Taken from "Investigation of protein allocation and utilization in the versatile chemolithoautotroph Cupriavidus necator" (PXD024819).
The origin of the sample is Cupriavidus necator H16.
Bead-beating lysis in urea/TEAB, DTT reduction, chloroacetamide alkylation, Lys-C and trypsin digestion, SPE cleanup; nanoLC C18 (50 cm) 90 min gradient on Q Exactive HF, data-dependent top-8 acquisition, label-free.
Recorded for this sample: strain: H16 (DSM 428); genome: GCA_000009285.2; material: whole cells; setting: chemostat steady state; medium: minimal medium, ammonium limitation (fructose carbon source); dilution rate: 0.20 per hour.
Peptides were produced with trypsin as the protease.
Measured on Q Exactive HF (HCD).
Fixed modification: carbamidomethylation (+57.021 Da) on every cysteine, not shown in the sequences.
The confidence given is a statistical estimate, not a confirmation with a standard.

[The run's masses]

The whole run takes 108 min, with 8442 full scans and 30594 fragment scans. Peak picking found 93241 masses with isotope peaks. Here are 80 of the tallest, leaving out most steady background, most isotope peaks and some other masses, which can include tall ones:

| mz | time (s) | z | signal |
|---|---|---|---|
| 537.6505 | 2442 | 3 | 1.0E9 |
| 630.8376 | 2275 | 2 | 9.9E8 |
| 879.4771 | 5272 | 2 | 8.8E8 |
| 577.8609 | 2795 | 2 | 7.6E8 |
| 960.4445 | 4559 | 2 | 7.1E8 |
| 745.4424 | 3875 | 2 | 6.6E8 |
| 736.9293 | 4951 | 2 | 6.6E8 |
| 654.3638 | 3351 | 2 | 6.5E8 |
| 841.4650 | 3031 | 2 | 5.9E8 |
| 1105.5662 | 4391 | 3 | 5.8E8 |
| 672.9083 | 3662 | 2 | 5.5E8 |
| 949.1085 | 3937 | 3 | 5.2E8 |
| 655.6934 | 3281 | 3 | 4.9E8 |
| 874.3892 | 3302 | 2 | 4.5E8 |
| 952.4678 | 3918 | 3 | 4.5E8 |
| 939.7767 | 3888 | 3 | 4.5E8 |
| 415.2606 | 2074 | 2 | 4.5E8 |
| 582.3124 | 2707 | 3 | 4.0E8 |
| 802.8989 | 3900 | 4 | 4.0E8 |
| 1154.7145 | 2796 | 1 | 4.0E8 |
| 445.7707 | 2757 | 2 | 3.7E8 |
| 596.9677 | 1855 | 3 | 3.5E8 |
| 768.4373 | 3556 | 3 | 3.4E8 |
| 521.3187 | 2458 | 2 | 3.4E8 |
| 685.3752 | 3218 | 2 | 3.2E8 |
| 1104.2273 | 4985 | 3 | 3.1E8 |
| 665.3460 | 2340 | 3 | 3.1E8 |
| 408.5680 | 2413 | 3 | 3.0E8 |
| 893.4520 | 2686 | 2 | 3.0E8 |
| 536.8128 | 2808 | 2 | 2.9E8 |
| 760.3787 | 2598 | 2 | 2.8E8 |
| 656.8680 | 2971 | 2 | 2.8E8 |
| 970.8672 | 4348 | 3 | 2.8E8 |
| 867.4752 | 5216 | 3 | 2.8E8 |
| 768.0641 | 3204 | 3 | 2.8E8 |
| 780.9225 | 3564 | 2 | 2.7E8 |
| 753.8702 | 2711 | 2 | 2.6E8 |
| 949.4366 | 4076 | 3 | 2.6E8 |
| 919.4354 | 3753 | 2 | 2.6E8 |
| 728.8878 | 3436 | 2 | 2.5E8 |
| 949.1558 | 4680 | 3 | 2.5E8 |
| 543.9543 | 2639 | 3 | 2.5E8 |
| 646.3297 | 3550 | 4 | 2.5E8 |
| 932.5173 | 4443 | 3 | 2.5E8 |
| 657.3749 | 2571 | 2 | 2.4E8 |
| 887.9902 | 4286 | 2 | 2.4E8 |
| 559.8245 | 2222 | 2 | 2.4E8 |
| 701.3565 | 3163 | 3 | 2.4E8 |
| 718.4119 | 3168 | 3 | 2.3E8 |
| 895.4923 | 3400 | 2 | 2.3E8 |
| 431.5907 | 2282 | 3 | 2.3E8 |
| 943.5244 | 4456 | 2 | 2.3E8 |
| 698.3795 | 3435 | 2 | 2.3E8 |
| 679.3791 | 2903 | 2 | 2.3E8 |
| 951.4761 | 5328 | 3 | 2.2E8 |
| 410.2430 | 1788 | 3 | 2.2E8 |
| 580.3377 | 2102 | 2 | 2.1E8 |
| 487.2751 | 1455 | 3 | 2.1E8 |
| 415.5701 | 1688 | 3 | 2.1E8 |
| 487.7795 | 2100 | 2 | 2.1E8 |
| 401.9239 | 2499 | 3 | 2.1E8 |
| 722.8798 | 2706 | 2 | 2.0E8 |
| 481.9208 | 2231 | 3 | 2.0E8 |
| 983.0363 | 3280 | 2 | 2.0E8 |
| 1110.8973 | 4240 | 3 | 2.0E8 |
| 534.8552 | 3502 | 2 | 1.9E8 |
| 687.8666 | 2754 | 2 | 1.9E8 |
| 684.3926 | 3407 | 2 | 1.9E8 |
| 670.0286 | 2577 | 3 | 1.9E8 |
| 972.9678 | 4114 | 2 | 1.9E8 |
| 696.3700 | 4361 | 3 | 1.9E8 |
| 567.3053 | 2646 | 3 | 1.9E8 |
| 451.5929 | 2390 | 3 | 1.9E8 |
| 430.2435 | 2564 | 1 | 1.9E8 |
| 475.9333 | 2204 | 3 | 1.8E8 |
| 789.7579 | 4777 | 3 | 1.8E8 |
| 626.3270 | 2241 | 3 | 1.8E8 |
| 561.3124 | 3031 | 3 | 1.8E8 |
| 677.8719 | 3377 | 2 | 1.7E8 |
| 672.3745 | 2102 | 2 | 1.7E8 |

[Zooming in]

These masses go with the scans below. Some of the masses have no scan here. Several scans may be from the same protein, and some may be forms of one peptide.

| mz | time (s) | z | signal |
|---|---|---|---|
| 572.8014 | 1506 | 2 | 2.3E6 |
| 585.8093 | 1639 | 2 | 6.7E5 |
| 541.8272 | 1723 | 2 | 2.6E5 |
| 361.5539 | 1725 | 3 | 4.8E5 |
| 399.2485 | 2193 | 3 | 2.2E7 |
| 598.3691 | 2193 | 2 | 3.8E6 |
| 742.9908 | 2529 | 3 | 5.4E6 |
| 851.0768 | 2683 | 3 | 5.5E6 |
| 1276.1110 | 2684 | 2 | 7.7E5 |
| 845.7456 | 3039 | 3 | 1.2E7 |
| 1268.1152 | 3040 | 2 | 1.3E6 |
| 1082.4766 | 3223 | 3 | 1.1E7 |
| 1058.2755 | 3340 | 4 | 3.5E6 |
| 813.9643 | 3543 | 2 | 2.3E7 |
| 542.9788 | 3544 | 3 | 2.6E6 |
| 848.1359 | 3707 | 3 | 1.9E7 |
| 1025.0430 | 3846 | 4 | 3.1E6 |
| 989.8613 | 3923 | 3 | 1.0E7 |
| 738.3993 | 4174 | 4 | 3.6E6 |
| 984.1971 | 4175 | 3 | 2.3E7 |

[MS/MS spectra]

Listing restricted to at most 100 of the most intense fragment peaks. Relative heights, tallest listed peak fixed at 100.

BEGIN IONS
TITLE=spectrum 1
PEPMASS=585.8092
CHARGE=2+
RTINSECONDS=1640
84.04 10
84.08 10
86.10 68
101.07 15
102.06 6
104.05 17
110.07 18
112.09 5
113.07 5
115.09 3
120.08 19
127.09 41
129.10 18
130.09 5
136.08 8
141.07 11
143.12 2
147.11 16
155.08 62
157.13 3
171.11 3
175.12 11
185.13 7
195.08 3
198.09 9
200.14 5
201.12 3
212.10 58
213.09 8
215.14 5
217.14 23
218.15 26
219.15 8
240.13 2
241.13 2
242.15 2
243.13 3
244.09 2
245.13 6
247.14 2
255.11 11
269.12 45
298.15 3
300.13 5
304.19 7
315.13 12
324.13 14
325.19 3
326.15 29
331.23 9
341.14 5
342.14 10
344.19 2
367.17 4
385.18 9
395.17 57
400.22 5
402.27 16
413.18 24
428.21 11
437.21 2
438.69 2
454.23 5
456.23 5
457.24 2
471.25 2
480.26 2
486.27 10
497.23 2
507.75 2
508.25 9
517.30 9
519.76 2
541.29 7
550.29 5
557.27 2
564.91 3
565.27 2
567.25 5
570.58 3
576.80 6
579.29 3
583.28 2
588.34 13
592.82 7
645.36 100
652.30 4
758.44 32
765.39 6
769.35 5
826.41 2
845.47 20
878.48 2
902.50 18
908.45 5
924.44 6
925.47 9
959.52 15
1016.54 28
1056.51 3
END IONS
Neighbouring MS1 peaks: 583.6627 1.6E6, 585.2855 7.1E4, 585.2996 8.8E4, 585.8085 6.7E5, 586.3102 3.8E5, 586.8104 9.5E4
Top hit: [Delta:H(2)C(2)]-AGGGGSIGADAIAK
Certainty: highly likely
Peak labels: 147.11 y1, 218.15 y2, 331.23 y3, 402.27 y4, 517.30 y5, 588.34 y6, 645.36 y7, 758.44 y8, 845.47 y9, 902.50 y10, 959.52 y11, 480.26 y11²⁺, 1016.54 y12, 155.08 b2, 212.10 b3, 269.12 b4, 326.15 b5, 413.18 b6, 583.28 b8, 769.35 b10, 129.10 y1-H2O, 130.09 y1-NH3, 200.14 y2-H2O, 201.12 y2-NH3, 471.25 y11-H2O²⁺, 395.17 b6-H2O, 508.25 b7-H2O, 565.27 b8-H2O, 127.09 a2, 241.13 a4, 298.15 a5, 385.18 a6, 576.80 p-H2O²⁺, 143.12 IG-CO internal, 157.13 AI-CO internal, 171.11 IG internal, 185.13 AI internal, 242.15 IGA internal, 244.09 GAD internal, 315.13 GADA internal, 84.08 imm. K-NH3, 86.10 imm. L/I

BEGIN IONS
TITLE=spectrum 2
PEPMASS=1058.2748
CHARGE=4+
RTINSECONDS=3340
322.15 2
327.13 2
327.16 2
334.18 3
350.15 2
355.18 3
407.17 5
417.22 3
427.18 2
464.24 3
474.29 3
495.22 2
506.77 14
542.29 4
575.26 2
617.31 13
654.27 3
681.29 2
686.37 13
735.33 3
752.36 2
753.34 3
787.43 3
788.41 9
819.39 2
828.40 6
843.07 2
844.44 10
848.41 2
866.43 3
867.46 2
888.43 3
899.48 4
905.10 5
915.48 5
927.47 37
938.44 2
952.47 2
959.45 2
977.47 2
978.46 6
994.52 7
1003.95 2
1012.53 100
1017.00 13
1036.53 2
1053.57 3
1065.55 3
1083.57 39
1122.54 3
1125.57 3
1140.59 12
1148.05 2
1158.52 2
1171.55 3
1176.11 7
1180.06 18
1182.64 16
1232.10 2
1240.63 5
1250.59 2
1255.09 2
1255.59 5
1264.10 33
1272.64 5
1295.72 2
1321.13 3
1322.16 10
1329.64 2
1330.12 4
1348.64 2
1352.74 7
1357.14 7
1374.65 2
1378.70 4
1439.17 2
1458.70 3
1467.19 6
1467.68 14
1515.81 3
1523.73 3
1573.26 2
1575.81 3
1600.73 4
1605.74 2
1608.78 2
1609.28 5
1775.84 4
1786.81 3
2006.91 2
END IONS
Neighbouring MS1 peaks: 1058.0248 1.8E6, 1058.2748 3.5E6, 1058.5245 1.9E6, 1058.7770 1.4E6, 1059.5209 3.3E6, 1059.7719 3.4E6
Top hit: RLESMPNVPTFGEM[Oxidation]GLKEPNDPAWYGLVAPAGTPDDVIK at M+2
Certainty: almost certain
Peak labels: 474.29 y4, 686.37 y6, 787.43 y7, 844.44 y8, 915.48 y9, 1012.53 y10, 506.77 y10²⁺, 1083.57 y11, 542.29 y11²⁺, 1182.64 y12, 1295.72 y13, 1352.74 y14, 1515.81 y15, 617.31 b5, 828.40 b7, 927.47 b8, 464.24 b8²⁺, 1125.57 b10, 1272.64 b11, 1458.70 b13, 1605.74 b14, 1775.84 b16, 888.43 b16²⁺, 952.47 b17²⁺, 1017.00 b18²⁺, 1122.54 b20²⁺, 1180.06 b21²⁺, 819.39 b22³⁺, 1264.10 b23²⁺, 843.07 b23³⁺, 1357.14 b24²⁺, 905.10 b24³⁺, 959.45 b25³⁺, 1467.19 b26²⁺, 978.46 b26³⁺, 1523.73 b27²⁺, 1573.26 b28²⁺, 1608.78 b29²⁺, 994.52 y10-H2O, 1065.55 y11-H2O, 1171.55 b21-NH3²⁺, 1255.09 b23-H2O²⁺, 322.15 WY-CO internal, 327.13 PND internal, 327.16 PAGT internal, 334.18 YGL internal, 350.15 WY internal, 355.18 PAW internal, 407.17 WYG internal, 427.18 PDDV internal, 495.22 PNDPA internal, 575.26 PAWYG internal, 1255.59 b23-H2O²⁺ 13C, 1467.68 b26²⁺ 13C, 1609.28 b29²⁺ 13C

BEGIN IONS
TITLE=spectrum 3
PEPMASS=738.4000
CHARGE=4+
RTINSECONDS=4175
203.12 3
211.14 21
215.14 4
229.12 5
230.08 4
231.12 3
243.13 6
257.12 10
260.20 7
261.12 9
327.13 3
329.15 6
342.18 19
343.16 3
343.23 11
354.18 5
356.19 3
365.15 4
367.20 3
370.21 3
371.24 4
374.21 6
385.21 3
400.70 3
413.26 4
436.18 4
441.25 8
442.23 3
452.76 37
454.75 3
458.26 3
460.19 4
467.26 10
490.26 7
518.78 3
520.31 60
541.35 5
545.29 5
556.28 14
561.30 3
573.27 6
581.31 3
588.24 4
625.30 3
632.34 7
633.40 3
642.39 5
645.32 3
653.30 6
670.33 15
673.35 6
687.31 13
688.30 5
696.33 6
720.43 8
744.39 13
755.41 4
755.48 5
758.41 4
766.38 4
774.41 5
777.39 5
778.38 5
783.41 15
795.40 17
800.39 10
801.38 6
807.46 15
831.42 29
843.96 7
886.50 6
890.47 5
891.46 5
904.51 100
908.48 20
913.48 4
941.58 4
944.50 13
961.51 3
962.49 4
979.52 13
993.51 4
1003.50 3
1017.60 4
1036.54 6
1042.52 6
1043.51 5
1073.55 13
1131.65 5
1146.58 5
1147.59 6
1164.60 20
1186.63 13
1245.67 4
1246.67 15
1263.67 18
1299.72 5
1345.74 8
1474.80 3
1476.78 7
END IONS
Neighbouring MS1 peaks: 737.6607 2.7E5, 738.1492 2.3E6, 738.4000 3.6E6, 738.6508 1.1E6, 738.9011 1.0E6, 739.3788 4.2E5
Top hit: GAGPALNDVLAGQVPIMVDNLPSSIPYIK at M+1
Certainty: almost certain
Peak labels: 260.20 y2, 520.31 y4, 633.40 y5, 720.43 y6, 807.46 y7, 904.51 y8, 452.76 y8²⁺, 1017.60 y9, 1131.65 y10, 1246.67 y11, 1345.74 y12, 1476.78 y13, 843.96 y15²⁺, 354.18 b5, 467.26 b6, 581.31 b7, 696.33 b8, 795.40 b9, 908.48 b10, 979.52 b11, 1036.54 b12, 1164.60 b13, 1263.67 b14, 886.50 y8-H2O, 777.39 b9-H2O, 778.38 b9-NH3, 890.47 b10-H2O, 891.46 b10-NH3, 961.51 b11-H2O, 962.49 b11-NH3, 1146.58 b13-H2O, 1245.67 b14-H2O, 203.12 MV-CO internal, 211.14 PI internal, 230.08 ND internal, 231.12 MV internal, 257.12 AGQ internal, 261.12 PY internal, 329.15 NDV internal, 342.18 PIM internal, 343.16 LND internal, 356.19 AGQV internal, 370.21 LAGQ internal, 374.21 IPY internal, 385.21 LPSS internal, 441.25 VPIM internal, 442.23 LNDV internal, 460.19 MVDN internal, 556.28 PIMVD internal, 645.32 PSSIPY internal, 670.33 PIMVDN internal, 1147.59 b13-H2O 13C

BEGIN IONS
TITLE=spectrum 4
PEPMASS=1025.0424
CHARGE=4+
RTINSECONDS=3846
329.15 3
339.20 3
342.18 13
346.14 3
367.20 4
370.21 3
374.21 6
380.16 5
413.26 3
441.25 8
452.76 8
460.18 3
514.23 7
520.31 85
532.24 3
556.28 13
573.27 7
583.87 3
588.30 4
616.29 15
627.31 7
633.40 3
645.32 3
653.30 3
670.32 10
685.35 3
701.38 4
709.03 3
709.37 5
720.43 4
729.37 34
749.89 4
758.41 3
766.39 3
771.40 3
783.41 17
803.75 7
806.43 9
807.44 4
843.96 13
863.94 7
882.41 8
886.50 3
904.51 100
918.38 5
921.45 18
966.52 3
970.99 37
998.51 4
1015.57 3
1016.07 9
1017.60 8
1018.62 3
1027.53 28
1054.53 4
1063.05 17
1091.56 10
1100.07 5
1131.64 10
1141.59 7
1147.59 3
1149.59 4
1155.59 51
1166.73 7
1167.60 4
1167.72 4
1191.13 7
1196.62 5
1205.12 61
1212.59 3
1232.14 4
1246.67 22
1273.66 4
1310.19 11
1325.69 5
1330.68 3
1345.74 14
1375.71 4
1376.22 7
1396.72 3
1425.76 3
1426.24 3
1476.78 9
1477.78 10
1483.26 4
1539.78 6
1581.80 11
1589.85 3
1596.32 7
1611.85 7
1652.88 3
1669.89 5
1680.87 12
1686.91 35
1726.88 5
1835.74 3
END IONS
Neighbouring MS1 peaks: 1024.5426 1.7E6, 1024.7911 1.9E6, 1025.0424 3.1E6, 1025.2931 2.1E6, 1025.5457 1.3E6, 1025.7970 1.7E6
Top hit: TFMVHIPYRGAGPALN[Deamidated]DVLAGQVPIMVDNLPSSIPYIK at M+2
Certainty: highly likely
Peak labels: 520.31 y4, 633.40 y5, 720.43 y6, 904.51 y8, 452.76 y8²⁺, 1017.60 y9, 1131.64 y10, 1246.67 y11, 1345.74 y12, 1476.78 y13, 1589.85 y14, 1686.91 y15, 843.96 y15²⁺, 380.16 b3, 616.29 b5, 729.37 b6, 1273.66 b11, 1330.68 b12, 749.89 b14²⁺, 1611.85 b15, 806.43 b15²⁺, 1726.88 b16, 863.94 b16²⁺, 921.45 b17²⁺, 970.99 b18²⁺, 1027.53 b19²⁺, 685.35 b19³⁺, 1063.05 b20²⁺, 709.03 b20³⁺, 1091.56 b21²⁺, 1155.59 b22²⁺, 1205.12 b23²⁺, 803.75 b23³⁺, 1310.19 b25²⁺, 1375.71 b26²⁺, 1539.78 b29²⁺, 1596.32 b30²⁺, 886.50 y8-H2O, 1669.89 y15-NH3, 1054.53 b20-NH3²⁺, 1196.62 b23-NH3²⁺, 588.30 a5, 701.38 a6, 329.15 VDN internal, 339.20 GPAL internal, 342.18 PIM internal, 346.14 MVD internal, 370.21 LAGQ internal, 374.21 IPY internal, 441.25 VPIM internal, 460.18 MVDN internal, 556.28 PIMVD internal, 645.32 PSSIPY internal, 670.32 PIMVDN internal, 709.37 b20³⁺ 13C, 1376.22 b26²⁺ 13C, 1477.78 y13 13C

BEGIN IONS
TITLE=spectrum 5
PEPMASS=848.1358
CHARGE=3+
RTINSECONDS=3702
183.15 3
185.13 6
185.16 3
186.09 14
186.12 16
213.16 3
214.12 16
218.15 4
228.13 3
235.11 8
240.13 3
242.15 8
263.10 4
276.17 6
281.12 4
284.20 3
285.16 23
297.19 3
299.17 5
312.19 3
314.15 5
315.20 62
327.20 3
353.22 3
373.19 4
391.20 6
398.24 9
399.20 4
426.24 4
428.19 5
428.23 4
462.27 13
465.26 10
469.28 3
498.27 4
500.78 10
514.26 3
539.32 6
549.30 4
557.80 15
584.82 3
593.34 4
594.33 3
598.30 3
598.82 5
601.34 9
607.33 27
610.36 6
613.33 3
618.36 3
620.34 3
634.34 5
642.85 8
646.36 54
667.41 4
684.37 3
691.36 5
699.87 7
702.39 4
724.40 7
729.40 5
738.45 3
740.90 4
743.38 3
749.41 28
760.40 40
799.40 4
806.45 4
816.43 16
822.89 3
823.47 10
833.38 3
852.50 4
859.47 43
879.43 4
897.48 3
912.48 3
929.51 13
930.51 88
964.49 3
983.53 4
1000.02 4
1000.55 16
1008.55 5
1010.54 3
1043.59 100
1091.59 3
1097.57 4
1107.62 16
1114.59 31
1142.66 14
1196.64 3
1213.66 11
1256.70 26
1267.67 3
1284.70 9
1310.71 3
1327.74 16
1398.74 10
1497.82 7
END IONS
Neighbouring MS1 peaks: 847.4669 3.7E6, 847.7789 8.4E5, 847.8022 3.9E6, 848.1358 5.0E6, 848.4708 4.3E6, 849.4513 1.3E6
Top hit: DFKPITNLANVANVIAVNPSFPAK at M+2
Certainty: almost certain
Peak labels: 218.15 y2, 315.20 y3, 462.27 y4, 549.30 y5, 646.36 y6, 760.40 y7, 859.47 y8, 930.51 y9, 1043.59 y10, 1142.66 y11, 1256.70 y12, 1327.74 y13, 806.45 y16²⁺, 263.10 b2, 391.20 b3, 601.34 b5, 702.39 b6, 816.43 b7, 929.51 b8, 465.26 b8²⁺, 1000.55 b9, 500.78 b9²⁺, 1114.59 b10, 557.80 b10²⁺, 1213.66 b11, 607.33 b11²⁺, 1284.70 b12, 642.85 b12²⁺, 1398.74 b13, 699.87 b13²⁺, 1497.82 b14, 749.41 b14²⁺, 297.19 y3-H2O, 743.38 y7-NH3, 620.34 y12-NH3²⁺, 1310.71 y13-NH3, 373.19 b3-H2O, 684.37 b6-H2O, 799.40 b7-NH3, 912.48 b8-NH3, 983.53 b9-NH3, 1097.57 b10-NH3, 1196.64 b11-NH3, 598.82 b11-NH3²⁺, 1267.67 b12-NH3, 634.34 b12-NH3²⁺, 691.36 b13-NH3²⁺, 740.90 b14-NH3²⁺, 235.11 a2, 185.13 LA internal, 185.16 VI-CO internal, 186.09 AN internal, 186.12 NV-CO internal, 213.16 VI internal, 214.12 NV internal, 228.13 NL internal, 276.17 FK internal, 284.20 VIA internal, 285.16 ANV internal, 299.17 NLA internal, 312.19 PIT internal, 327.20 NVI internal, 398.24 LANV internal, 399.20 NVAN internal, 426.24 PITN internal, 539.32 PITNL internal, 610.36 PITNLA internal

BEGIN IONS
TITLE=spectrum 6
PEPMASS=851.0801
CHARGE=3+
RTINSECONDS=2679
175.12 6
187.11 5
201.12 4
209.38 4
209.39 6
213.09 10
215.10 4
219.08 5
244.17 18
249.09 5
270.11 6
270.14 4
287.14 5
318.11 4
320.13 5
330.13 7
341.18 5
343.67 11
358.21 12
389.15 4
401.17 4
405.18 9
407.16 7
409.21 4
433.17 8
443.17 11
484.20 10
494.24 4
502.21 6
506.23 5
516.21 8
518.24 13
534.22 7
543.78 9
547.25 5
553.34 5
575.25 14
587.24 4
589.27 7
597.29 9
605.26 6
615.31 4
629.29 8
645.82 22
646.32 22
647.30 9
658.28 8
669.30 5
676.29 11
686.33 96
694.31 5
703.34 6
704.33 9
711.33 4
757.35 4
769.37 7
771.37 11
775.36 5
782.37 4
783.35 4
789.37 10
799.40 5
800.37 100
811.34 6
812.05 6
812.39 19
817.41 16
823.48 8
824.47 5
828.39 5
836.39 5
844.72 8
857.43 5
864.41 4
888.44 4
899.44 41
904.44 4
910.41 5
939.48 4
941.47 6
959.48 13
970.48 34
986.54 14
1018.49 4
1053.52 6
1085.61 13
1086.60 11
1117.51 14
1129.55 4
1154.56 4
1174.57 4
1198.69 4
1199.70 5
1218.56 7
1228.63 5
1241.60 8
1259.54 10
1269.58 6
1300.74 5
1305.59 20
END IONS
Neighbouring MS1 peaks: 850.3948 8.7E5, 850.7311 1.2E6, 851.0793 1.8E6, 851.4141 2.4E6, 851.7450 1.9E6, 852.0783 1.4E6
Top hit: AAPDGYTIGISTVSTM[Oxidation]AVNPACNPK
Certainty: almost certain
Peak labels: 244.17 y2, 358.21 y3, 518.24 y4, 589.27 y5, 686.33 y6, 343.67 y6²⁺, 800.37 y7, 899.44 y8, 970.48 y9, 1117.51 y10, 1218.56 y11, 1305.59 y12, 575.25 b6, 676.29 b7, 789.37 b8, 959.48 b10, 341.18 y3-NH3, 669.30 y6-NH3, 783.35 y7-NH3, 1053.52 y10-CH4SO, 1154.56 y11-CH4SO, 1241.60 y12-CH4SO, 658.28 b7-H2O, 771.37 b8-H2O, 828.39 b9-H2O, 941.47 b10-H2O, 1129.55 b12-H2O, 1228.63 b13-H2O, 547.25 a6, 187.11 VS internal, 201.12 IS internal, 213.09 PD internal, 219.08 M[Oxidation]A internal, 249.09 TM[Oxidation] internal, 270.11 PDG internal, 320.13 TM[Oxidation]A internal, 407.16 STM[Oxidation]A internal, 433.17 PDGY internal, 443.17 NPAC internal, 534.22 PDGYT internal, 647.30 PDGYTI internal
Likely interfering peptide: DVDATIVYGVNHGVLK (2+), giving 215.10 b2, 330.13 b3, 401.17 b4, 502.21 b5, 553.34 y5, 823.48 y8, 986.54 y9, 1085.61 y10, 1198.69 y11

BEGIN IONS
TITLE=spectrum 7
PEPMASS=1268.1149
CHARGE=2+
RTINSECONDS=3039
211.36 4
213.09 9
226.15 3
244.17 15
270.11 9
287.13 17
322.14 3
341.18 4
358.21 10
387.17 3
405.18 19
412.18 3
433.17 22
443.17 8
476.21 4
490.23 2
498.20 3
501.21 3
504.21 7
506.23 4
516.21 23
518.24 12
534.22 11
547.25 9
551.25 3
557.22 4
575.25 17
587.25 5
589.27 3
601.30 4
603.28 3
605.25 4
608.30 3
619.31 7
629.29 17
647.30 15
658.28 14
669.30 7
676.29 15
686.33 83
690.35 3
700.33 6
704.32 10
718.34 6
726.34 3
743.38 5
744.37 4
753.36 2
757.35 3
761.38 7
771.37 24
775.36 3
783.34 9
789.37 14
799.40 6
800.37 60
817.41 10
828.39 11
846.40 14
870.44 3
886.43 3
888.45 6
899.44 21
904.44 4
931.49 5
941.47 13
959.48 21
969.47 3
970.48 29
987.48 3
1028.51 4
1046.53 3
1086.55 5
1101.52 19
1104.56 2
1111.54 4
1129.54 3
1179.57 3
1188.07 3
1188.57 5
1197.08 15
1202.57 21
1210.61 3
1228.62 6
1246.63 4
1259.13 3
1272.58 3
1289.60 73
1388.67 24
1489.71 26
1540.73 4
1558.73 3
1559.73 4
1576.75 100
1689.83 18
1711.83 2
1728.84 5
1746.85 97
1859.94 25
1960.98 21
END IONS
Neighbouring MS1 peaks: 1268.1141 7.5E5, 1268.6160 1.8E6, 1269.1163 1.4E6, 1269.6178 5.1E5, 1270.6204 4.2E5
Compared with scan 6, this peptide measures about 16.00 Da lighter. The peaks in common include scan 6's b10, y2, y3, y4, y6, y7, y8 and y9. Moved by the same mass: that scan's y10 to 1101.52, y11 to 1202.57, y12 to 1289.60.
Top hit: AAPDGYTIGISTVSTMAVNPACNPK
Certainty: almost certain
Peak labels: 244.17 y2, 358.21 y3, 518.24 y4, 686.33 y6, 800.37 y7, 899.44 y8, 970.48 y9, 1101.52 y10, 1202.57 y11, 1289.60 y12, 1388.67 y13, 1489.71 y14, 1576.75 y15, 1689.83 y16, 1746.85 y17, 1859.94 y18, 1960.98 y19, 1197.08 y23²⁺, 412.18 b5, 575.25 b6, 676.29 b7, 789.37 b8, 846.40 b9, 959.48 b10, 1246.63 b13, 226.15 y2-H2O, 341.18 y3-NH3, 501.21 y4-NH3, 669.30 y6-NH3, 783.34 y7-NH3, 1272.58 y12-NH3, 1558.73 y15-H2O, 1728.84 y17-H2O, 1188.07 y23-H2O²⁺, 1188.57 y23-NH3²⁺, 658.28 b7-H2O, 771.37 b8-H2O, 828.39 b9-H2O, 941.47 b10-H2O, 1028.51 b11-H2O, 1129.54 b12-H2O, 1228.62 b13-H2O, 547.25 a6, 761.38 a8, 931.49 a10, 213.09 PD internal, 270.11 PDG internal, 322.14 GYT internal, 433.17 PDGY internal, 443.17 NPAC internal, 534.22 PDGYT internal, 647.30 PDGYTI internal, 1559.73 y15-H2O 13C

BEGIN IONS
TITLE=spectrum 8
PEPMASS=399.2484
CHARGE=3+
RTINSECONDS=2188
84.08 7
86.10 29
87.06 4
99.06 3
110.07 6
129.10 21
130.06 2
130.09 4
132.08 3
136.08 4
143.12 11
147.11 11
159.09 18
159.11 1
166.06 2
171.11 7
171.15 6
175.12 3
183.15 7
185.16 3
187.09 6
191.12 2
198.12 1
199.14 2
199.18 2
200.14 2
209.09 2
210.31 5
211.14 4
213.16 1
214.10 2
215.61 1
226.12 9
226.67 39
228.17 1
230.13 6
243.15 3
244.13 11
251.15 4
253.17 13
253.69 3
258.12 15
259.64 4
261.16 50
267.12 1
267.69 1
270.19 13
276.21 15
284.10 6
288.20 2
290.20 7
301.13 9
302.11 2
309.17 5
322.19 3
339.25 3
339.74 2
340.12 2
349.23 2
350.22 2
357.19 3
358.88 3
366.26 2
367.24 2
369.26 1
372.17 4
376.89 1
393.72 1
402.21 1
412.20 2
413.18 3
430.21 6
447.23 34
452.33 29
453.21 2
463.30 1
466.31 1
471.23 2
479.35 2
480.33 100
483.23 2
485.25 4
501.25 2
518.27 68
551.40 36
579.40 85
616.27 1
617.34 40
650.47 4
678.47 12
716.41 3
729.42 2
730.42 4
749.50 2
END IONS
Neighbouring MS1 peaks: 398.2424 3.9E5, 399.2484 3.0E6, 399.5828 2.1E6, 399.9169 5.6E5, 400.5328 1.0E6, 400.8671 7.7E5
Top hit: LRPIVVAWNK
Certainty: almost certain
Peak labels: 147.11 y1, 261.16 y2, 447.23 y3, 518.27 y4, 259.64 y4²⁺, 617.34 y5, 309.17 y5²⁺, 716.41 y6, 270.19 b2, 367.24 b3, 480.33 b4, 579.40 b5, 290.20 b5²⁺, 678.47 b6, 339.74 b6²⁺, 749.50 b7, 129.10 y1-H2O, 130.09 y1-NH3, 243.15 y2-H2O, 244.13 y2-NH3, 430.21 y3-NH3, 215.61 y3-NH3²⁺, 501.25 y4-NH3, 253.17 b2-NH3, 349.23 b3-H2O, 350.22 b3-NH3, 175.12 b3-H2O²⁺, 463.30 b4-NH3, 339.25 a3, 452.33 a4, 551.40 a5, 650.47 a6, 143.12 VA-CO internal, 171.11 VA internal, 171.15 VV-CO internal, 183.15 PI-CO internal, 185.16 IV-CO internal, 199.14 VV internal, 211.14 PI internal, 213.16 IV internal, 230.13 AW-CO internal, 258.12 AW internal, 301.13 WN internal, 357.19 VAW internal, 372.17 AWN internal, 466.31 RPIV internal, 471.23 VAWN internal, 84.08 imm. K-NH3, 86.10 imm. L/I, 87.06 imm. N, 159.09 imm. W

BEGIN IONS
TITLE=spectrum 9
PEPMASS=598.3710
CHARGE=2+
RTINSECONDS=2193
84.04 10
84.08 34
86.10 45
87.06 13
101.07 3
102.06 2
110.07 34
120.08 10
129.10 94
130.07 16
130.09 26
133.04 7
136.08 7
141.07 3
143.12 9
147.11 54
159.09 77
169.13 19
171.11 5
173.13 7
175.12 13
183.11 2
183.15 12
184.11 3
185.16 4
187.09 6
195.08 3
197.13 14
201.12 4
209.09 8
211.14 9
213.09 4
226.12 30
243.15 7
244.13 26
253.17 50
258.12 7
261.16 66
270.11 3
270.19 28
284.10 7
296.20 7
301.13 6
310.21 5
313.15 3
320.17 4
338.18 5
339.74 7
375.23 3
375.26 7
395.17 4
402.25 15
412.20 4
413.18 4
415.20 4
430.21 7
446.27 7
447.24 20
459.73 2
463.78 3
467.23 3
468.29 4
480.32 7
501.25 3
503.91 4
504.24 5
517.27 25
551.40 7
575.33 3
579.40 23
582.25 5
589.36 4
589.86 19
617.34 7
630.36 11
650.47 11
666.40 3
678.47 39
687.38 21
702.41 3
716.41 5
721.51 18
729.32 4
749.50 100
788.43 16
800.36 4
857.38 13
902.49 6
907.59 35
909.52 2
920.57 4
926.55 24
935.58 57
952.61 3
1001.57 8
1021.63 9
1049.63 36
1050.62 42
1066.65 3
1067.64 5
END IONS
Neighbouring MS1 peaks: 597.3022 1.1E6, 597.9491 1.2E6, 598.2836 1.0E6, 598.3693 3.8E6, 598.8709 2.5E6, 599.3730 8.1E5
The same neutral mass as scan 8, at another charge and at about the same time. Shared peaks include scan 8's b6, b6²⁺, b7, y1, y2, y3, y5 and y6.
Top hit: LRPIVVAWNK
Certainty: almost certain
Peak labels: 147.11 y1, 261.16 y2, 447.24 y3, 617.34 y5, 716.41 y6, 926.55 y8, 463.78 y8²⁺, 270.19 b2, 480.32 b4, 579.40 b5, 678.47 b6, 339.74 b6²⁺, 749.50 b7, 375.26 b7²⁺, 935.58 b8, 468.29 b8²⁺, 1049.63 b9, 129.10 y1-H2O, 130.09 y1-NH3, 243.15 y2-H2O, 244.13 y2-NH3, 430.21 y3-NH3, 501.25 y4-NH3, 909.52 y8-NH3, 253.17 b2-NH3, 551.40 a5, 650.47 a6, 721.51 a7, 907.59 a8, 1021.63 a9, 589.36 p-H2O²⁺, 589.86 p-NH3²⁺, 143.12 VA-CO internal, 171.11 VA internal, 183.15 PI-CO internal, 211.14 PI internal, 258.12 AW internal, 301.13 WN internal, 310.21 PIV internal, 666.40 PIVVAW internal, 84.08 imm. K-NH3, 86.10 imm. L/I, 87.06 imm. N, 159.09 imm. W

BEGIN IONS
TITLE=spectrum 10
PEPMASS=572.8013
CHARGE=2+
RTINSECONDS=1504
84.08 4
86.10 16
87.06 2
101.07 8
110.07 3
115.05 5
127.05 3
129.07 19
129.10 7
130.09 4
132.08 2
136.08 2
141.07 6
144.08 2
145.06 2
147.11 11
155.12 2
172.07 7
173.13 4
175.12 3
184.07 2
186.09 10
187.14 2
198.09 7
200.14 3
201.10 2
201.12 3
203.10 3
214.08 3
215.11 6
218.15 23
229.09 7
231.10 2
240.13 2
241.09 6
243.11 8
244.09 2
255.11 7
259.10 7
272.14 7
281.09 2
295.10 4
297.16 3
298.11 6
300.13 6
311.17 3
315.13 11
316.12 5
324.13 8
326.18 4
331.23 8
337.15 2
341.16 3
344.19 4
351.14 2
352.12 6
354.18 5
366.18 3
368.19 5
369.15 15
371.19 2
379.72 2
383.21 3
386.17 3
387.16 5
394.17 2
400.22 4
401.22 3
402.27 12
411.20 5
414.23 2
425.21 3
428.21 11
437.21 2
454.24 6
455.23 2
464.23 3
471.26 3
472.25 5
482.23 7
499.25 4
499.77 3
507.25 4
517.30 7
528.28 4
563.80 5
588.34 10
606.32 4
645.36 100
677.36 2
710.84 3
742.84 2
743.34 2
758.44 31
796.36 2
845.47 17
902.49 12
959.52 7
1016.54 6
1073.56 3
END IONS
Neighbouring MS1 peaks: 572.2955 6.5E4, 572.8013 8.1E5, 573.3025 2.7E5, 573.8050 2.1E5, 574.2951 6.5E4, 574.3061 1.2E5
Compared with scan 1, the neutral mass is about 26.02 Da lighter. Shared peaks include scan 1's y5, y6, y7, y8, y9, y10, y11 and y12. Moved by the same mass: scan 1's b2 to 129.07, b3 to 186.09, b4 to 243.11, b5 to 300.13, b6 to 387.16.
Top hit: AGGGGSIGADAIAK
Certainty: almost certain
Peak labels: 147.11 y1, 218.15 y2, 331.23 y3, 402.27 y4, 517.30 y5, 588.34 y6, 645.36 y7, 758.44 y8, 379.72 y8²⁺, 845.47 y9, 902.49 y10, 959.52 y11, 1016.54 y12, 1073.56 y13, 129.07 b2, 186.09 b3, 243.11 b4, 300.13 b5, 387.16 b6, 743.34 b10, 129.10 y1-H2O, 130.09 y1-NH3, 200.14 y2-H2O, 201.12 y2-NH3, 414.23 y9-H2O²⁺, 471.26 y11-H2O²⁺, 499.77 y12-H2O²⁺, 528.28 y13-H2O²⁺, 369.15 b6-H2O, 482.23 b7-H2O, 796.36 b11-H2O, 101.07 a2, 215.11 a4, 272.14 a5, 563.80 p-H2O²⁺, 87.06 GG-CO internal, 115.05 GG internal, 127.05 GS-H2O internal, 145.06 GS internal, 172.07 GGG internal, 229.09 GGGG internal, 244.09 GAD internal, 259.10 GGGS internal, 315.13 GADA internal, 371.19 ADAI internal, 84.08 imm. K-NH3, 86.10 imm. L/I

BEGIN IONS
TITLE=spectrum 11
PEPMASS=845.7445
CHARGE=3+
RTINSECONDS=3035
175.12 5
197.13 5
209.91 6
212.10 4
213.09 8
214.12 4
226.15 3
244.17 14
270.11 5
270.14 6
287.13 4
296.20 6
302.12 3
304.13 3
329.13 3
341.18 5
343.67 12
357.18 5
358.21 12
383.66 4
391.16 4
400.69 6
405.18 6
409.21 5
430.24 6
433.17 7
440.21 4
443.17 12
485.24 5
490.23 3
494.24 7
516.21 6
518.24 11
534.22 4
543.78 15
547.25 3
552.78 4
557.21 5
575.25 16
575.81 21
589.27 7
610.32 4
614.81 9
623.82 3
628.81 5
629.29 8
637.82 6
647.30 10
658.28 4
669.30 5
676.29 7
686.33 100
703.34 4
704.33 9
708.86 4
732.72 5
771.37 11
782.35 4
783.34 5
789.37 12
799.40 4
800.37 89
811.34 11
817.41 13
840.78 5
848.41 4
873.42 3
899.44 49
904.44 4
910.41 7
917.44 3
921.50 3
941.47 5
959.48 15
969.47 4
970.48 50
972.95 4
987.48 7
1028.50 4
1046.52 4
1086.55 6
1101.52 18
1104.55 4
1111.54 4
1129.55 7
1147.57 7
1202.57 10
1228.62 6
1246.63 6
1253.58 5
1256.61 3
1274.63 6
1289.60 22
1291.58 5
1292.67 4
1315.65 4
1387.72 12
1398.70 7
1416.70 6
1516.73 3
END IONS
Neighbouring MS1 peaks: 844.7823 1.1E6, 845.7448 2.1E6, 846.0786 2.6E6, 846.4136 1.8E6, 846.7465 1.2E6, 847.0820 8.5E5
Same neutral mass as scan 7, in a different charge state and at about the same time. Shared peaks include that scan's y4, y6, y7, y8, y9, y10, y11 and y12.
Top hit: AAPDGYTIGISTVSTMAVNPACNPK
Certainty: almost certain
Peak labels: 244.17 y2, 358.21 y3, 518.24 y4, 589.27 y5, 686.33 y6, 343.67 y6²⁺, 800.37 y7, 400.69 y7²⁺, 899.44 y8, 970.48 y9, 1101.52 y10, 1202.57 y11, 1289.60 y12, 575.25 b6, 676.29 b7, 789.37 b8, 959.48 b10, 1046.52 b11, 1147.57 b12, 1246.63 b13, 226.15 y2-H2O, 341.18 y3-NH3, 669.30 y6-NH3, 783.34 y7-NH3, 658.28 b7-H2O, 771.37 b8-H2O, 941.47 b10-H2O, 1028.50 b11-H2O, 1129.55 b12-H2O, 1228.62 b13-H2O, 1315.65 b14-H2O, 1416.70 b15-H2O, 547.25 a6, 212.10 NP internal, 213.09 PD internal, 214.12 VN internal, 270.11 PDG internal, 304.13 TMA internal, 329.13 PAC internal, 391.16 STMA internal, 433.17 PDGY internal, 443.17 NPAC internal, 534.22 PDGYT internal, 647.30 PDGYTI internal

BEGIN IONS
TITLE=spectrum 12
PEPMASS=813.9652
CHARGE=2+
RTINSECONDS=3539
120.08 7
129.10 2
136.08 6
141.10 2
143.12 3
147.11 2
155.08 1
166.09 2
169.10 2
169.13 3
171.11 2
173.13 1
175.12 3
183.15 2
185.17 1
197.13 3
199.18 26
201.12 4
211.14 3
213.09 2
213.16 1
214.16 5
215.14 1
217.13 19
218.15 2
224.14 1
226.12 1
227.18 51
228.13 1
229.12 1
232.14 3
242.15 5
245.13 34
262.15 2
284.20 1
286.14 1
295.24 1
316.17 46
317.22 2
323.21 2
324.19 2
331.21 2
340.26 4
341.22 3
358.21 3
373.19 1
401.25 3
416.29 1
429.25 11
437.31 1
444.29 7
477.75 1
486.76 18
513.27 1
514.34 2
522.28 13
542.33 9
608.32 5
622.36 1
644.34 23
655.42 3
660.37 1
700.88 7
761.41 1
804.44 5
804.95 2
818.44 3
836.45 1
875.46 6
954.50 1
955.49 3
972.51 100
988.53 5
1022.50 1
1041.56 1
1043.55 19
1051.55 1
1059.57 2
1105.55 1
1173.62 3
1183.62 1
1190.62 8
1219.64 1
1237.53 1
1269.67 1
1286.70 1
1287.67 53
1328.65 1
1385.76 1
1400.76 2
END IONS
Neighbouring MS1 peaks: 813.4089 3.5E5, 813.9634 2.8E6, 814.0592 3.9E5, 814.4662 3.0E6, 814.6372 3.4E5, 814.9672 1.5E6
Top hit: LIIPFAPGGTTDIVGR
Certainty: almost certain
Peak labels: 175.12 y1, 232.14 y2, 331.21 y3, 444.29 y4, 660.37 y6, 761.41 y7, 818.44 y8, 875.46 y9, 972.51 y10, 486.76 y10²⁺, 1043.55 y11, 522.28 y11²⁺, 1190.62 y12, 1287.67 y13, 644.34 y13²⁺, 1400.76 y14, 700.88 y14²⁺, 227.18 b2, 340.26 b3, 437.31 b4, 655.42 b6, 954.50 y10-H2O, 955.49 y10-NH3, 477.75 y10-H2O²⁺, 513.27 y11-H2O²⁺, 1269.67 y13-H2O, 199.18 a2, 804.95 p-H2O²⁺, 141.10 AP-CO internal, 155.08 PG internal, 169.10 AP internal, 183.15 IP-CO internal, 185.17 IV-CO internal, 201.12 DI-CO internal, 211.14 IP internal, 213.16 IV internal, 217.13 PF-CO internal, 226.12 APG internal, 229.12 DI internal, 245.13 PF internal, 316.17 PFA internal, 358.21 IPF internal, 373.19 FAPG internal, 429.25 IPFA internal, 120.08 imm. F

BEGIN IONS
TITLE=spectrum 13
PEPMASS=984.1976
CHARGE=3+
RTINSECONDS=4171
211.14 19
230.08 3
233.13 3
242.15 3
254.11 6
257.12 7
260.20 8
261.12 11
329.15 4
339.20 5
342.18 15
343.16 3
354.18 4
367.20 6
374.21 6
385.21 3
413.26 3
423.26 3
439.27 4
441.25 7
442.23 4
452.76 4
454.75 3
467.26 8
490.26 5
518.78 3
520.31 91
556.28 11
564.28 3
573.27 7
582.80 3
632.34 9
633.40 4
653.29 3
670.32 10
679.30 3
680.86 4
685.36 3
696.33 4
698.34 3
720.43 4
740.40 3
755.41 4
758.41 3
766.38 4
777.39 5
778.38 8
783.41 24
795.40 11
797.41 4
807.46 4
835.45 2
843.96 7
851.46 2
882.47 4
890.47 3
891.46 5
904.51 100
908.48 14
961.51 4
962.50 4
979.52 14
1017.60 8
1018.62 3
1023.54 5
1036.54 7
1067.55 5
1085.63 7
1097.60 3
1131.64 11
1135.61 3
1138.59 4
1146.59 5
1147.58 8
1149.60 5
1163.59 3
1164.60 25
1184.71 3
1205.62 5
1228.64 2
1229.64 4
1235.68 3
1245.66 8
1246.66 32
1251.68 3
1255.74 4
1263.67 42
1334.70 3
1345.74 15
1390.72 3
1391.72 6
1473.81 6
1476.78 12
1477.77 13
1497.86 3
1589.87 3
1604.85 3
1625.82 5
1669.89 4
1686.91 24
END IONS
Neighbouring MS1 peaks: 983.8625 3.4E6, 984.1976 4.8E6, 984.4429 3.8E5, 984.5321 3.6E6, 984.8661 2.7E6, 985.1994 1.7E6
Top hit: GAGPALNDVLAGQVPIMVDNLPSSIPYIK at M+1
Certainty: almost certain
Peak labels: 260.20 y2, 423.26 y3, 520.31 y4, 633.40 y5, 720.43 y6, 807.46 y7, 904.51 y8, 452.76 y8²⁺, 1017.60 y9, 1131.64 y10, 1246.66 y11, 1345.74 y12, 1476.78 y13, 1589.87 y14, 1686.91 y15, 843.96 y15²⁺, 354.18 b5, 467.26 b6, 696.33 b8, 795.40 b9, 908.48 b10, 979.52 b11, 1036.54 b12, 1164.60 b13, 1263.67 b14, 1473.81 b16, 1604.85 b17, 1229.64 y11-NH3, 1669.89 y15-NH3, 835.45 y15-NH3²⁺, 564.28 b7-NH3, 679.30 b8-NH3, 777.39 b9-H2O, 778.38 b9-NH3, 890.47 b10-H2O, 891.46 b10-NH3, 961.51 b11-H2O, 962.50 b11-NH3, 1146.59 b13-H2O, 1147.58 b13-NH3, 1245.66 b14-H2O, 439.27 a6, 1235.68 a14, 211.14 PI internal, 230.08 ND internal, 233.13 PY-CO internal, 242.15 LAG internal, 257.12 AGQ internal, 261.12 PY internal, 329.15 NDV internal, 339.20 GPAL internal, 342.18 PIM internal, 343.16 LND internal, 374.21 IPY internal, 385.21 LPSS internal, 441.25 VPIM internal, 442.23 LNDV internal, 556.28 PIMVD internal, 670.32 PIMVDN internal, 1477.77 y13 13C

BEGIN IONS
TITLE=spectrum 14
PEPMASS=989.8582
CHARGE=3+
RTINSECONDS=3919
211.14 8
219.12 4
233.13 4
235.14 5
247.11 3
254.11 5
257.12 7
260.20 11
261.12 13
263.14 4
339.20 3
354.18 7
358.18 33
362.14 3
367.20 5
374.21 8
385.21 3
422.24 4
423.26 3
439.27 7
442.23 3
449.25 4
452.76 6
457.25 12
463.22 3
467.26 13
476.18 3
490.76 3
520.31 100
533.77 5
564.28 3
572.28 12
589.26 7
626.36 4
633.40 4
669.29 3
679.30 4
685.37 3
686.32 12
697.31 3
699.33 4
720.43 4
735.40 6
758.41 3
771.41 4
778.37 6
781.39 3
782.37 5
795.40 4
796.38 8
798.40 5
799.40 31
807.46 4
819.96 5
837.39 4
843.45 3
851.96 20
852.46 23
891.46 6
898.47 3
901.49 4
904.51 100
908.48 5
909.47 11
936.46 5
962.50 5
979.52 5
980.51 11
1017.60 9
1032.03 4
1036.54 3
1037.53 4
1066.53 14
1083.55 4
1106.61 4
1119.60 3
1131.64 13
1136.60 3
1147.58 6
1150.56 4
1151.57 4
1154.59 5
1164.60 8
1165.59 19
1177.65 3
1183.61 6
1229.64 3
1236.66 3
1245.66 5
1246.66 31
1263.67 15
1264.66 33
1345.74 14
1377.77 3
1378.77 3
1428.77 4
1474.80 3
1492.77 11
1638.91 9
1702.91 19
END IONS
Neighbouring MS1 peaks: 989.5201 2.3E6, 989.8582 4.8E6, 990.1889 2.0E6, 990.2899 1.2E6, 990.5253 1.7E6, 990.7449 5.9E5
Top hit: GAGPALN[Deamidated]DVLAGQVPIM[Oxidation]VDNLPSSIPYIK at M+1
Certainty: highly likely
Peak labels: 260.20 y2, 423.26 y3, 520.31 y4, 633.40 y5, 720.43 y6, 807.46 y7, 904.51 y8, 452.76 y8²⁺, 1017.60 y9, 1131.64 y10, 1246.66 y11, 1345.74 y12, 1492.77 y13, 1702.91 y15, 851.96 y15²⁺, 901.49 y16²⁺, 354.18 b5, 467.26 b6, 697.31 b8, 796.38 b9, 909.47 b10, 980.51 b11, 1037.53 b12, 1165.59 b13, 1264.66 b14, 1474.80 b16, 1229.64 y11-NH3, 1428.77 y13-CH4SO, 1638.91 y15-CH4SO, 819.96 y15-CH4SO²⁺, 843.45 y15-NH3²⁺, 449.25 b6-H2O, 564.28 b7-H2O, 679.30 b8-H2O, 778.37 b9-H2O, 891.46 b10-H2O, 962.50 b11-H2O, 1147.58 b13-H2O, 439.27 a6, 1236.66 a14, 211.14 PI internal, 219.12 M[Oxidation]V-CO internal, 233.13 PY-CO internal, 247.11 M[Oxidation]V internal, 257.12 AGQ internal, 261.12 PY internal, 339.20 GPAL internal, 358.18 PIM[Oxidation] internal, 362.14 M[Oxidation]VD internal, 374.21 IPY internal, 385.21 LPSS internal, 442.23 VDNL internal, 457.25 VPIM[Oxidation] internal, 476.18 M[Oxidation]VDN internal, 572.28 PIM[Oxidation]VD internal, 686.32 PIM[Oxidation]VDN internal, 852.46 y15²⁺ 13C

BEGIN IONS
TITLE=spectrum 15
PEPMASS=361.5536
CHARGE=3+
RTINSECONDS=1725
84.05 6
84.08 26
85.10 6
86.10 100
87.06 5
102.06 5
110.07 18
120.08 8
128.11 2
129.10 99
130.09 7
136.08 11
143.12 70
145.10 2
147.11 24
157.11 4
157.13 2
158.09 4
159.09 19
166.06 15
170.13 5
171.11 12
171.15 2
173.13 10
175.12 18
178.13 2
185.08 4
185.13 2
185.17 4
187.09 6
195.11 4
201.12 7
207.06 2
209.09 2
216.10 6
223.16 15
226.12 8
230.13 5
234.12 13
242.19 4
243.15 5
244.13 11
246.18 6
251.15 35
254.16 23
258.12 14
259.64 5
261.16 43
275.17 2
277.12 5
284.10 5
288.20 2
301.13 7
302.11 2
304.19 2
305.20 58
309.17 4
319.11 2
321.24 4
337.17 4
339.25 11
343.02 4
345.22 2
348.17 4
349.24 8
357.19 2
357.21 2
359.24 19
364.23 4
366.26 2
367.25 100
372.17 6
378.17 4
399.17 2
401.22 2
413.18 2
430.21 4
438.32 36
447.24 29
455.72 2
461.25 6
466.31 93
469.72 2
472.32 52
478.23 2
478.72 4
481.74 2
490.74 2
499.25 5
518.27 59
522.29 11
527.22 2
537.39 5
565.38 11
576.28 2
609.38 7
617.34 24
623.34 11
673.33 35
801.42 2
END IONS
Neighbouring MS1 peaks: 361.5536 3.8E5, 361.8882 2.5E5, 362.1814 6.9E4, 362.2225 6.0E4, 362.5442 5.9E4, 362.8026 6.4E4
Against scan 8, the neutral mass is about 113.08 Da lighter. Recurring here: that scan's y1, y2, y3, y4, y4²⁺, y5 and y5²⁺. Moved by the same mass: scan 8's b3 to 254.16 (b2 here), b4 to 367.25 (b3 here), b5 to 466.31 (b4 here), b6 to 565.38 (b5 here).
Top hit: RPIVVAWNK
Certainty: almost certain
Peak labels: 147.11 y1, 261.16 y2, 447.24 y3, 518.27 y4, 259.64 y4²⁺, 617.34 y5, 309.17 y5²⁺, 254.16 b2, 367.25 b3, 466.31 b4, 565.38 b5, 129.10 y1-H2O, 130.09 y1-NH3, 243.15 y2-H2O, 244.13 y2-NH3, 430.21 y3-NH3, 349.24 b3-H2O, 175.12 b3-H2O²⁺, 339.25 a3, 438.32 a4, 537.39 a5, 143.12 VA-CO internal, 171.11 VA internal, 230.13 AW-CO internal, 258.12 AW internal, 301.13 WN internal, 357.19 VAW internal, 372.17 AWN internal, 84.08 imm. K-NH3, 86.10 imm. L/I, 87.06 imm. N, 159.09 imm. W

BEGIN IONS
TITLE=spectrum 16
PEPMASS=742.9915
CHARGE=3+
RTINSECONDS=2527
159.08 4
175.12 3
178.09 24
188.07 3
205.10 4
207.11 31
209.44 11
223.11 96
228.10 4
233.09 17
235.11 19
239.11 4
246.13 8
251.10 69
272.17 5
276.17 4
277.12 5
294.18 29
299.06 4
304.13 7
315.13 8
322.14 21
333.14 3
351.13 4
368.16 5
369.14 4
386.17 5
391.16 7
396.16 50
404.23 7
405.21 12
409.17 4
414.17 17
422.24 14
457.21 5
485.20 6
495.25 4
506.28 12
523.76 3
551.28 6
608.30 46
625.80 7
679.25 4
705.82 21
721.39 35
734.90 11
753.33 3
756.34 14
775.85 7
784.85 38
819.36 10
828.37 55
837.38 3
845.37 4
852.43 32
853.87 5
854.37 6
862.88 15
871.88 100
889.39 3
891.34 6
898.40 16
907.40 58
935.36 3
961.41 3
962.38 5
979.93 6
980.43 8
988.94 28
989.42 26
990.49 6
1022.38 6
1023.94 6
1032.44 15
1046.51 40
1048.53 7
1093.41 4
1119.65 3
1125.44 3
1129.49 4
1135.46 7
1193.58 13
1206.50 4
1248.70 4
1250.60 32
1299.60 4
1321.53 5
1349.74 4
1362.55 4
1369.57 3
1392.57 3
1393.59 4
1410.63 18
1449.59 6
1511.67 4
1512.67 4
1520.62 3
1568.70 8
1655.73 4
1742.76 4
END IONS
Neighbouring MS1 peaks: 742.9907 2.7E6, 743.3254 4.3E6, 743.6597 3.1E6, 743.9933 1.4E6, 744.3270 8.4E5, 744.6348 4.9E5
Top hit: YSYASSGTCGFGHMLGEQFK
Certainty: almost certain
Peak labels: 294.18 y2, 422.24 y3, 551.28 y4, 608.30 y5, 721.39 y6, 852.43 y7, 495.25 y8²⁺, 1046.51 y9, 523.76 y9²⁺, 1193.58 y10, 1250.60 y11, 625.80 y11²⁺, 1410.63 y12, 705.82 y12²⁺, 1511.67 y13, 756.34 y13²⁺, 1568.70 y14, 784.85 y14²⁺, 1655.73 y15, 828.37 y15²⁺, 1742.76 y16, 871.88 y16²⁺, 907.40 y17²⁺, 988.94 y18²⁺, 1032.44 y19²⁺, 251.10 b2, 414.17 b3, 485.20 b4, 276.17 y2-H2O, 404.23 y3-H2O, 405.21 y3-NH3, 1393.59 y12-NH3, 775.85 y14-H2O²⁺, 819.36 y15-H2O²⁺, 862.88 y16-H2O²⁺, 898.40 y17-H2O²⁺, 979.93 y18-H2O²⁺, 980.43 y18-NH3²⁺, 1023.94 y19-NH3²⁺, 233.09 b2-H2O, 396.16 b3-H2O, 223.11 a2, 386.17 a3, 457.21 a4, 159.08 AS internal, 205.10 GF internal, 207.11 YA-CO internal, 235.11 YA internal, 304.13 SYA-H2O internal, 315.13 GEQ internal, 322.14 SYA internal, 333.14 SSGT internal, 409.17 SYAS internal, 1512.67 y13 13C

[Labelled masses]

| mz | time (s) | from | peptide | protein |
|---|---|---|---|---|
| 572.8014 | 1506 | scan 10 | AGGGGSIGADAIAK | Probable extra-cytoplasmic solute receptor (Q0KE31) |
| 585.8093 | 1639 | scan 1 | [Delta:H(2)C(2)]-AGGGGSIGADAIAK | Probable extra-cytoplasmic solute receptor (Q0KE31) |
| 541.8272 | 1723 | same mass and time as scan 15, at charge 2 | RPIVVAWNK | Probable extra-cytoplasmic solute receptor (Q0KE31) |
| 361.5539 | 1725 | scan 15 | RPIVVAWNK | Probable extra-cytoplasmic solute receptor (Q0KE31) |
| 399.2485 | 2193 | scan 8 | LRPIVVAWNK | Probable extra-cytoplasmic solute receptor (Q0KE31) |
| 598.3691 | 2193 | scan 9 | LRPIVVAWNK | Probable extra-cytoplasmic solute receptor (Q0KE31) |
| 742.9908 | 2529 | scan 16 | YSYASSGTCGFGHMLGEQFK | Probable extra-cytoplasmic solute receptor (Q0KE31) |
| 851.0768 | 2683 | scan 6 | AAPDGYTIGISTVSTM[Oxidation]AVNPACNPK | Probable extra-cytoplasmic solute receptor (Q0KE31) |
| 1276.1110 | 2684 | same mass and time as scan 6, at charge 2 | AAPDGYTIGISTVSTM[Oxidation]AVNPACNPK | Probable extra-cytoplasmic solute receptor (Q0KE31) |
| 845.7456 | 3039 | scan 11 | AAPDGYTIGISTVSTMAVNPACNPK | Probable extra-cytoplasmic solute receptor (Q0KE31) |
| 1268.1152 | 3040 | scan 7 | AAPDGYTIGISTVSTMAVNPACNPK | Probable extra-cytoplasmic solute receptor (Q0KE31) |
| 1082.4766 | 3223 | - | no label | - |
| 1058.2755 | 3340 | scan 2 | RLESMPNVPTFGEM[Oxidation]GLKEPNDPAWYGLVAPAGTPDDVIK at M+2 | Probable extra-cytoplasmic solute receptor (Q0KE31) |
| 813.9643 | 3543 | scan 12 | LIIPFAPGGTTDIVGR | Probable extra-cytoplasmic solute receptor (Q0KE31) |
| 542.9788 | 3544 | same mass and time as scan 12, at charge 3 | LIIPFAPGGTTDIVGR | Probable extra-cytoplasmic solute receptor (Q0KE31) |
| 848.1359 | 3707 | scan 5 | DFKPITNLANVANVIAVNPSFPAK at M+2 | Probable extra-cytoplasmic solute receptor (Q0KE31) |
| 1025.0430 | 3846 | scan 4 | TFMVHIPYRGAGPALN[Deamidated]DVLAGQVPIMVDNLPSSIPYIK at M+2 | Probable extra-cytoplasmic solute receptor (Q0KE31) |
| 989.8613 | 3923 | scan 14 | GAGPALN[Deamidated]DVLAGQVPIM[Oxidation]VDNLPSSIPYIK at M+1 | Probable extra-cytoplasmic solute receptor (Q0KE31) |
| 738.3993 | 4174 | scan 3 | GAGPALNDVLAGQVPIMVDNLPSSIPYIK at M+1 | Probable extra-cytoplasmic solute receptor (Q0KE31) |
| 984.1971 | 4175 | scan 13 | GAGPALNDVLAGQVPIMVDNLPSSIPYIK at M+1 | Probable extra-cytoplasmic solute receptor (Q0KE31) |

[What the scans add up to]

- Scans 1, 2, 3, 4, 5, 6, 7, 8, 9, 10, 11, 12, 13, 14, 15 and 16: 10 peptides of Probable extra-cytoplasmic solute receptor (H16_A0592, Q0KE31). These scans cover residues 31-46, 66-104, 112-135, 151-170, 175-212 and 216-264 of its 322 residues.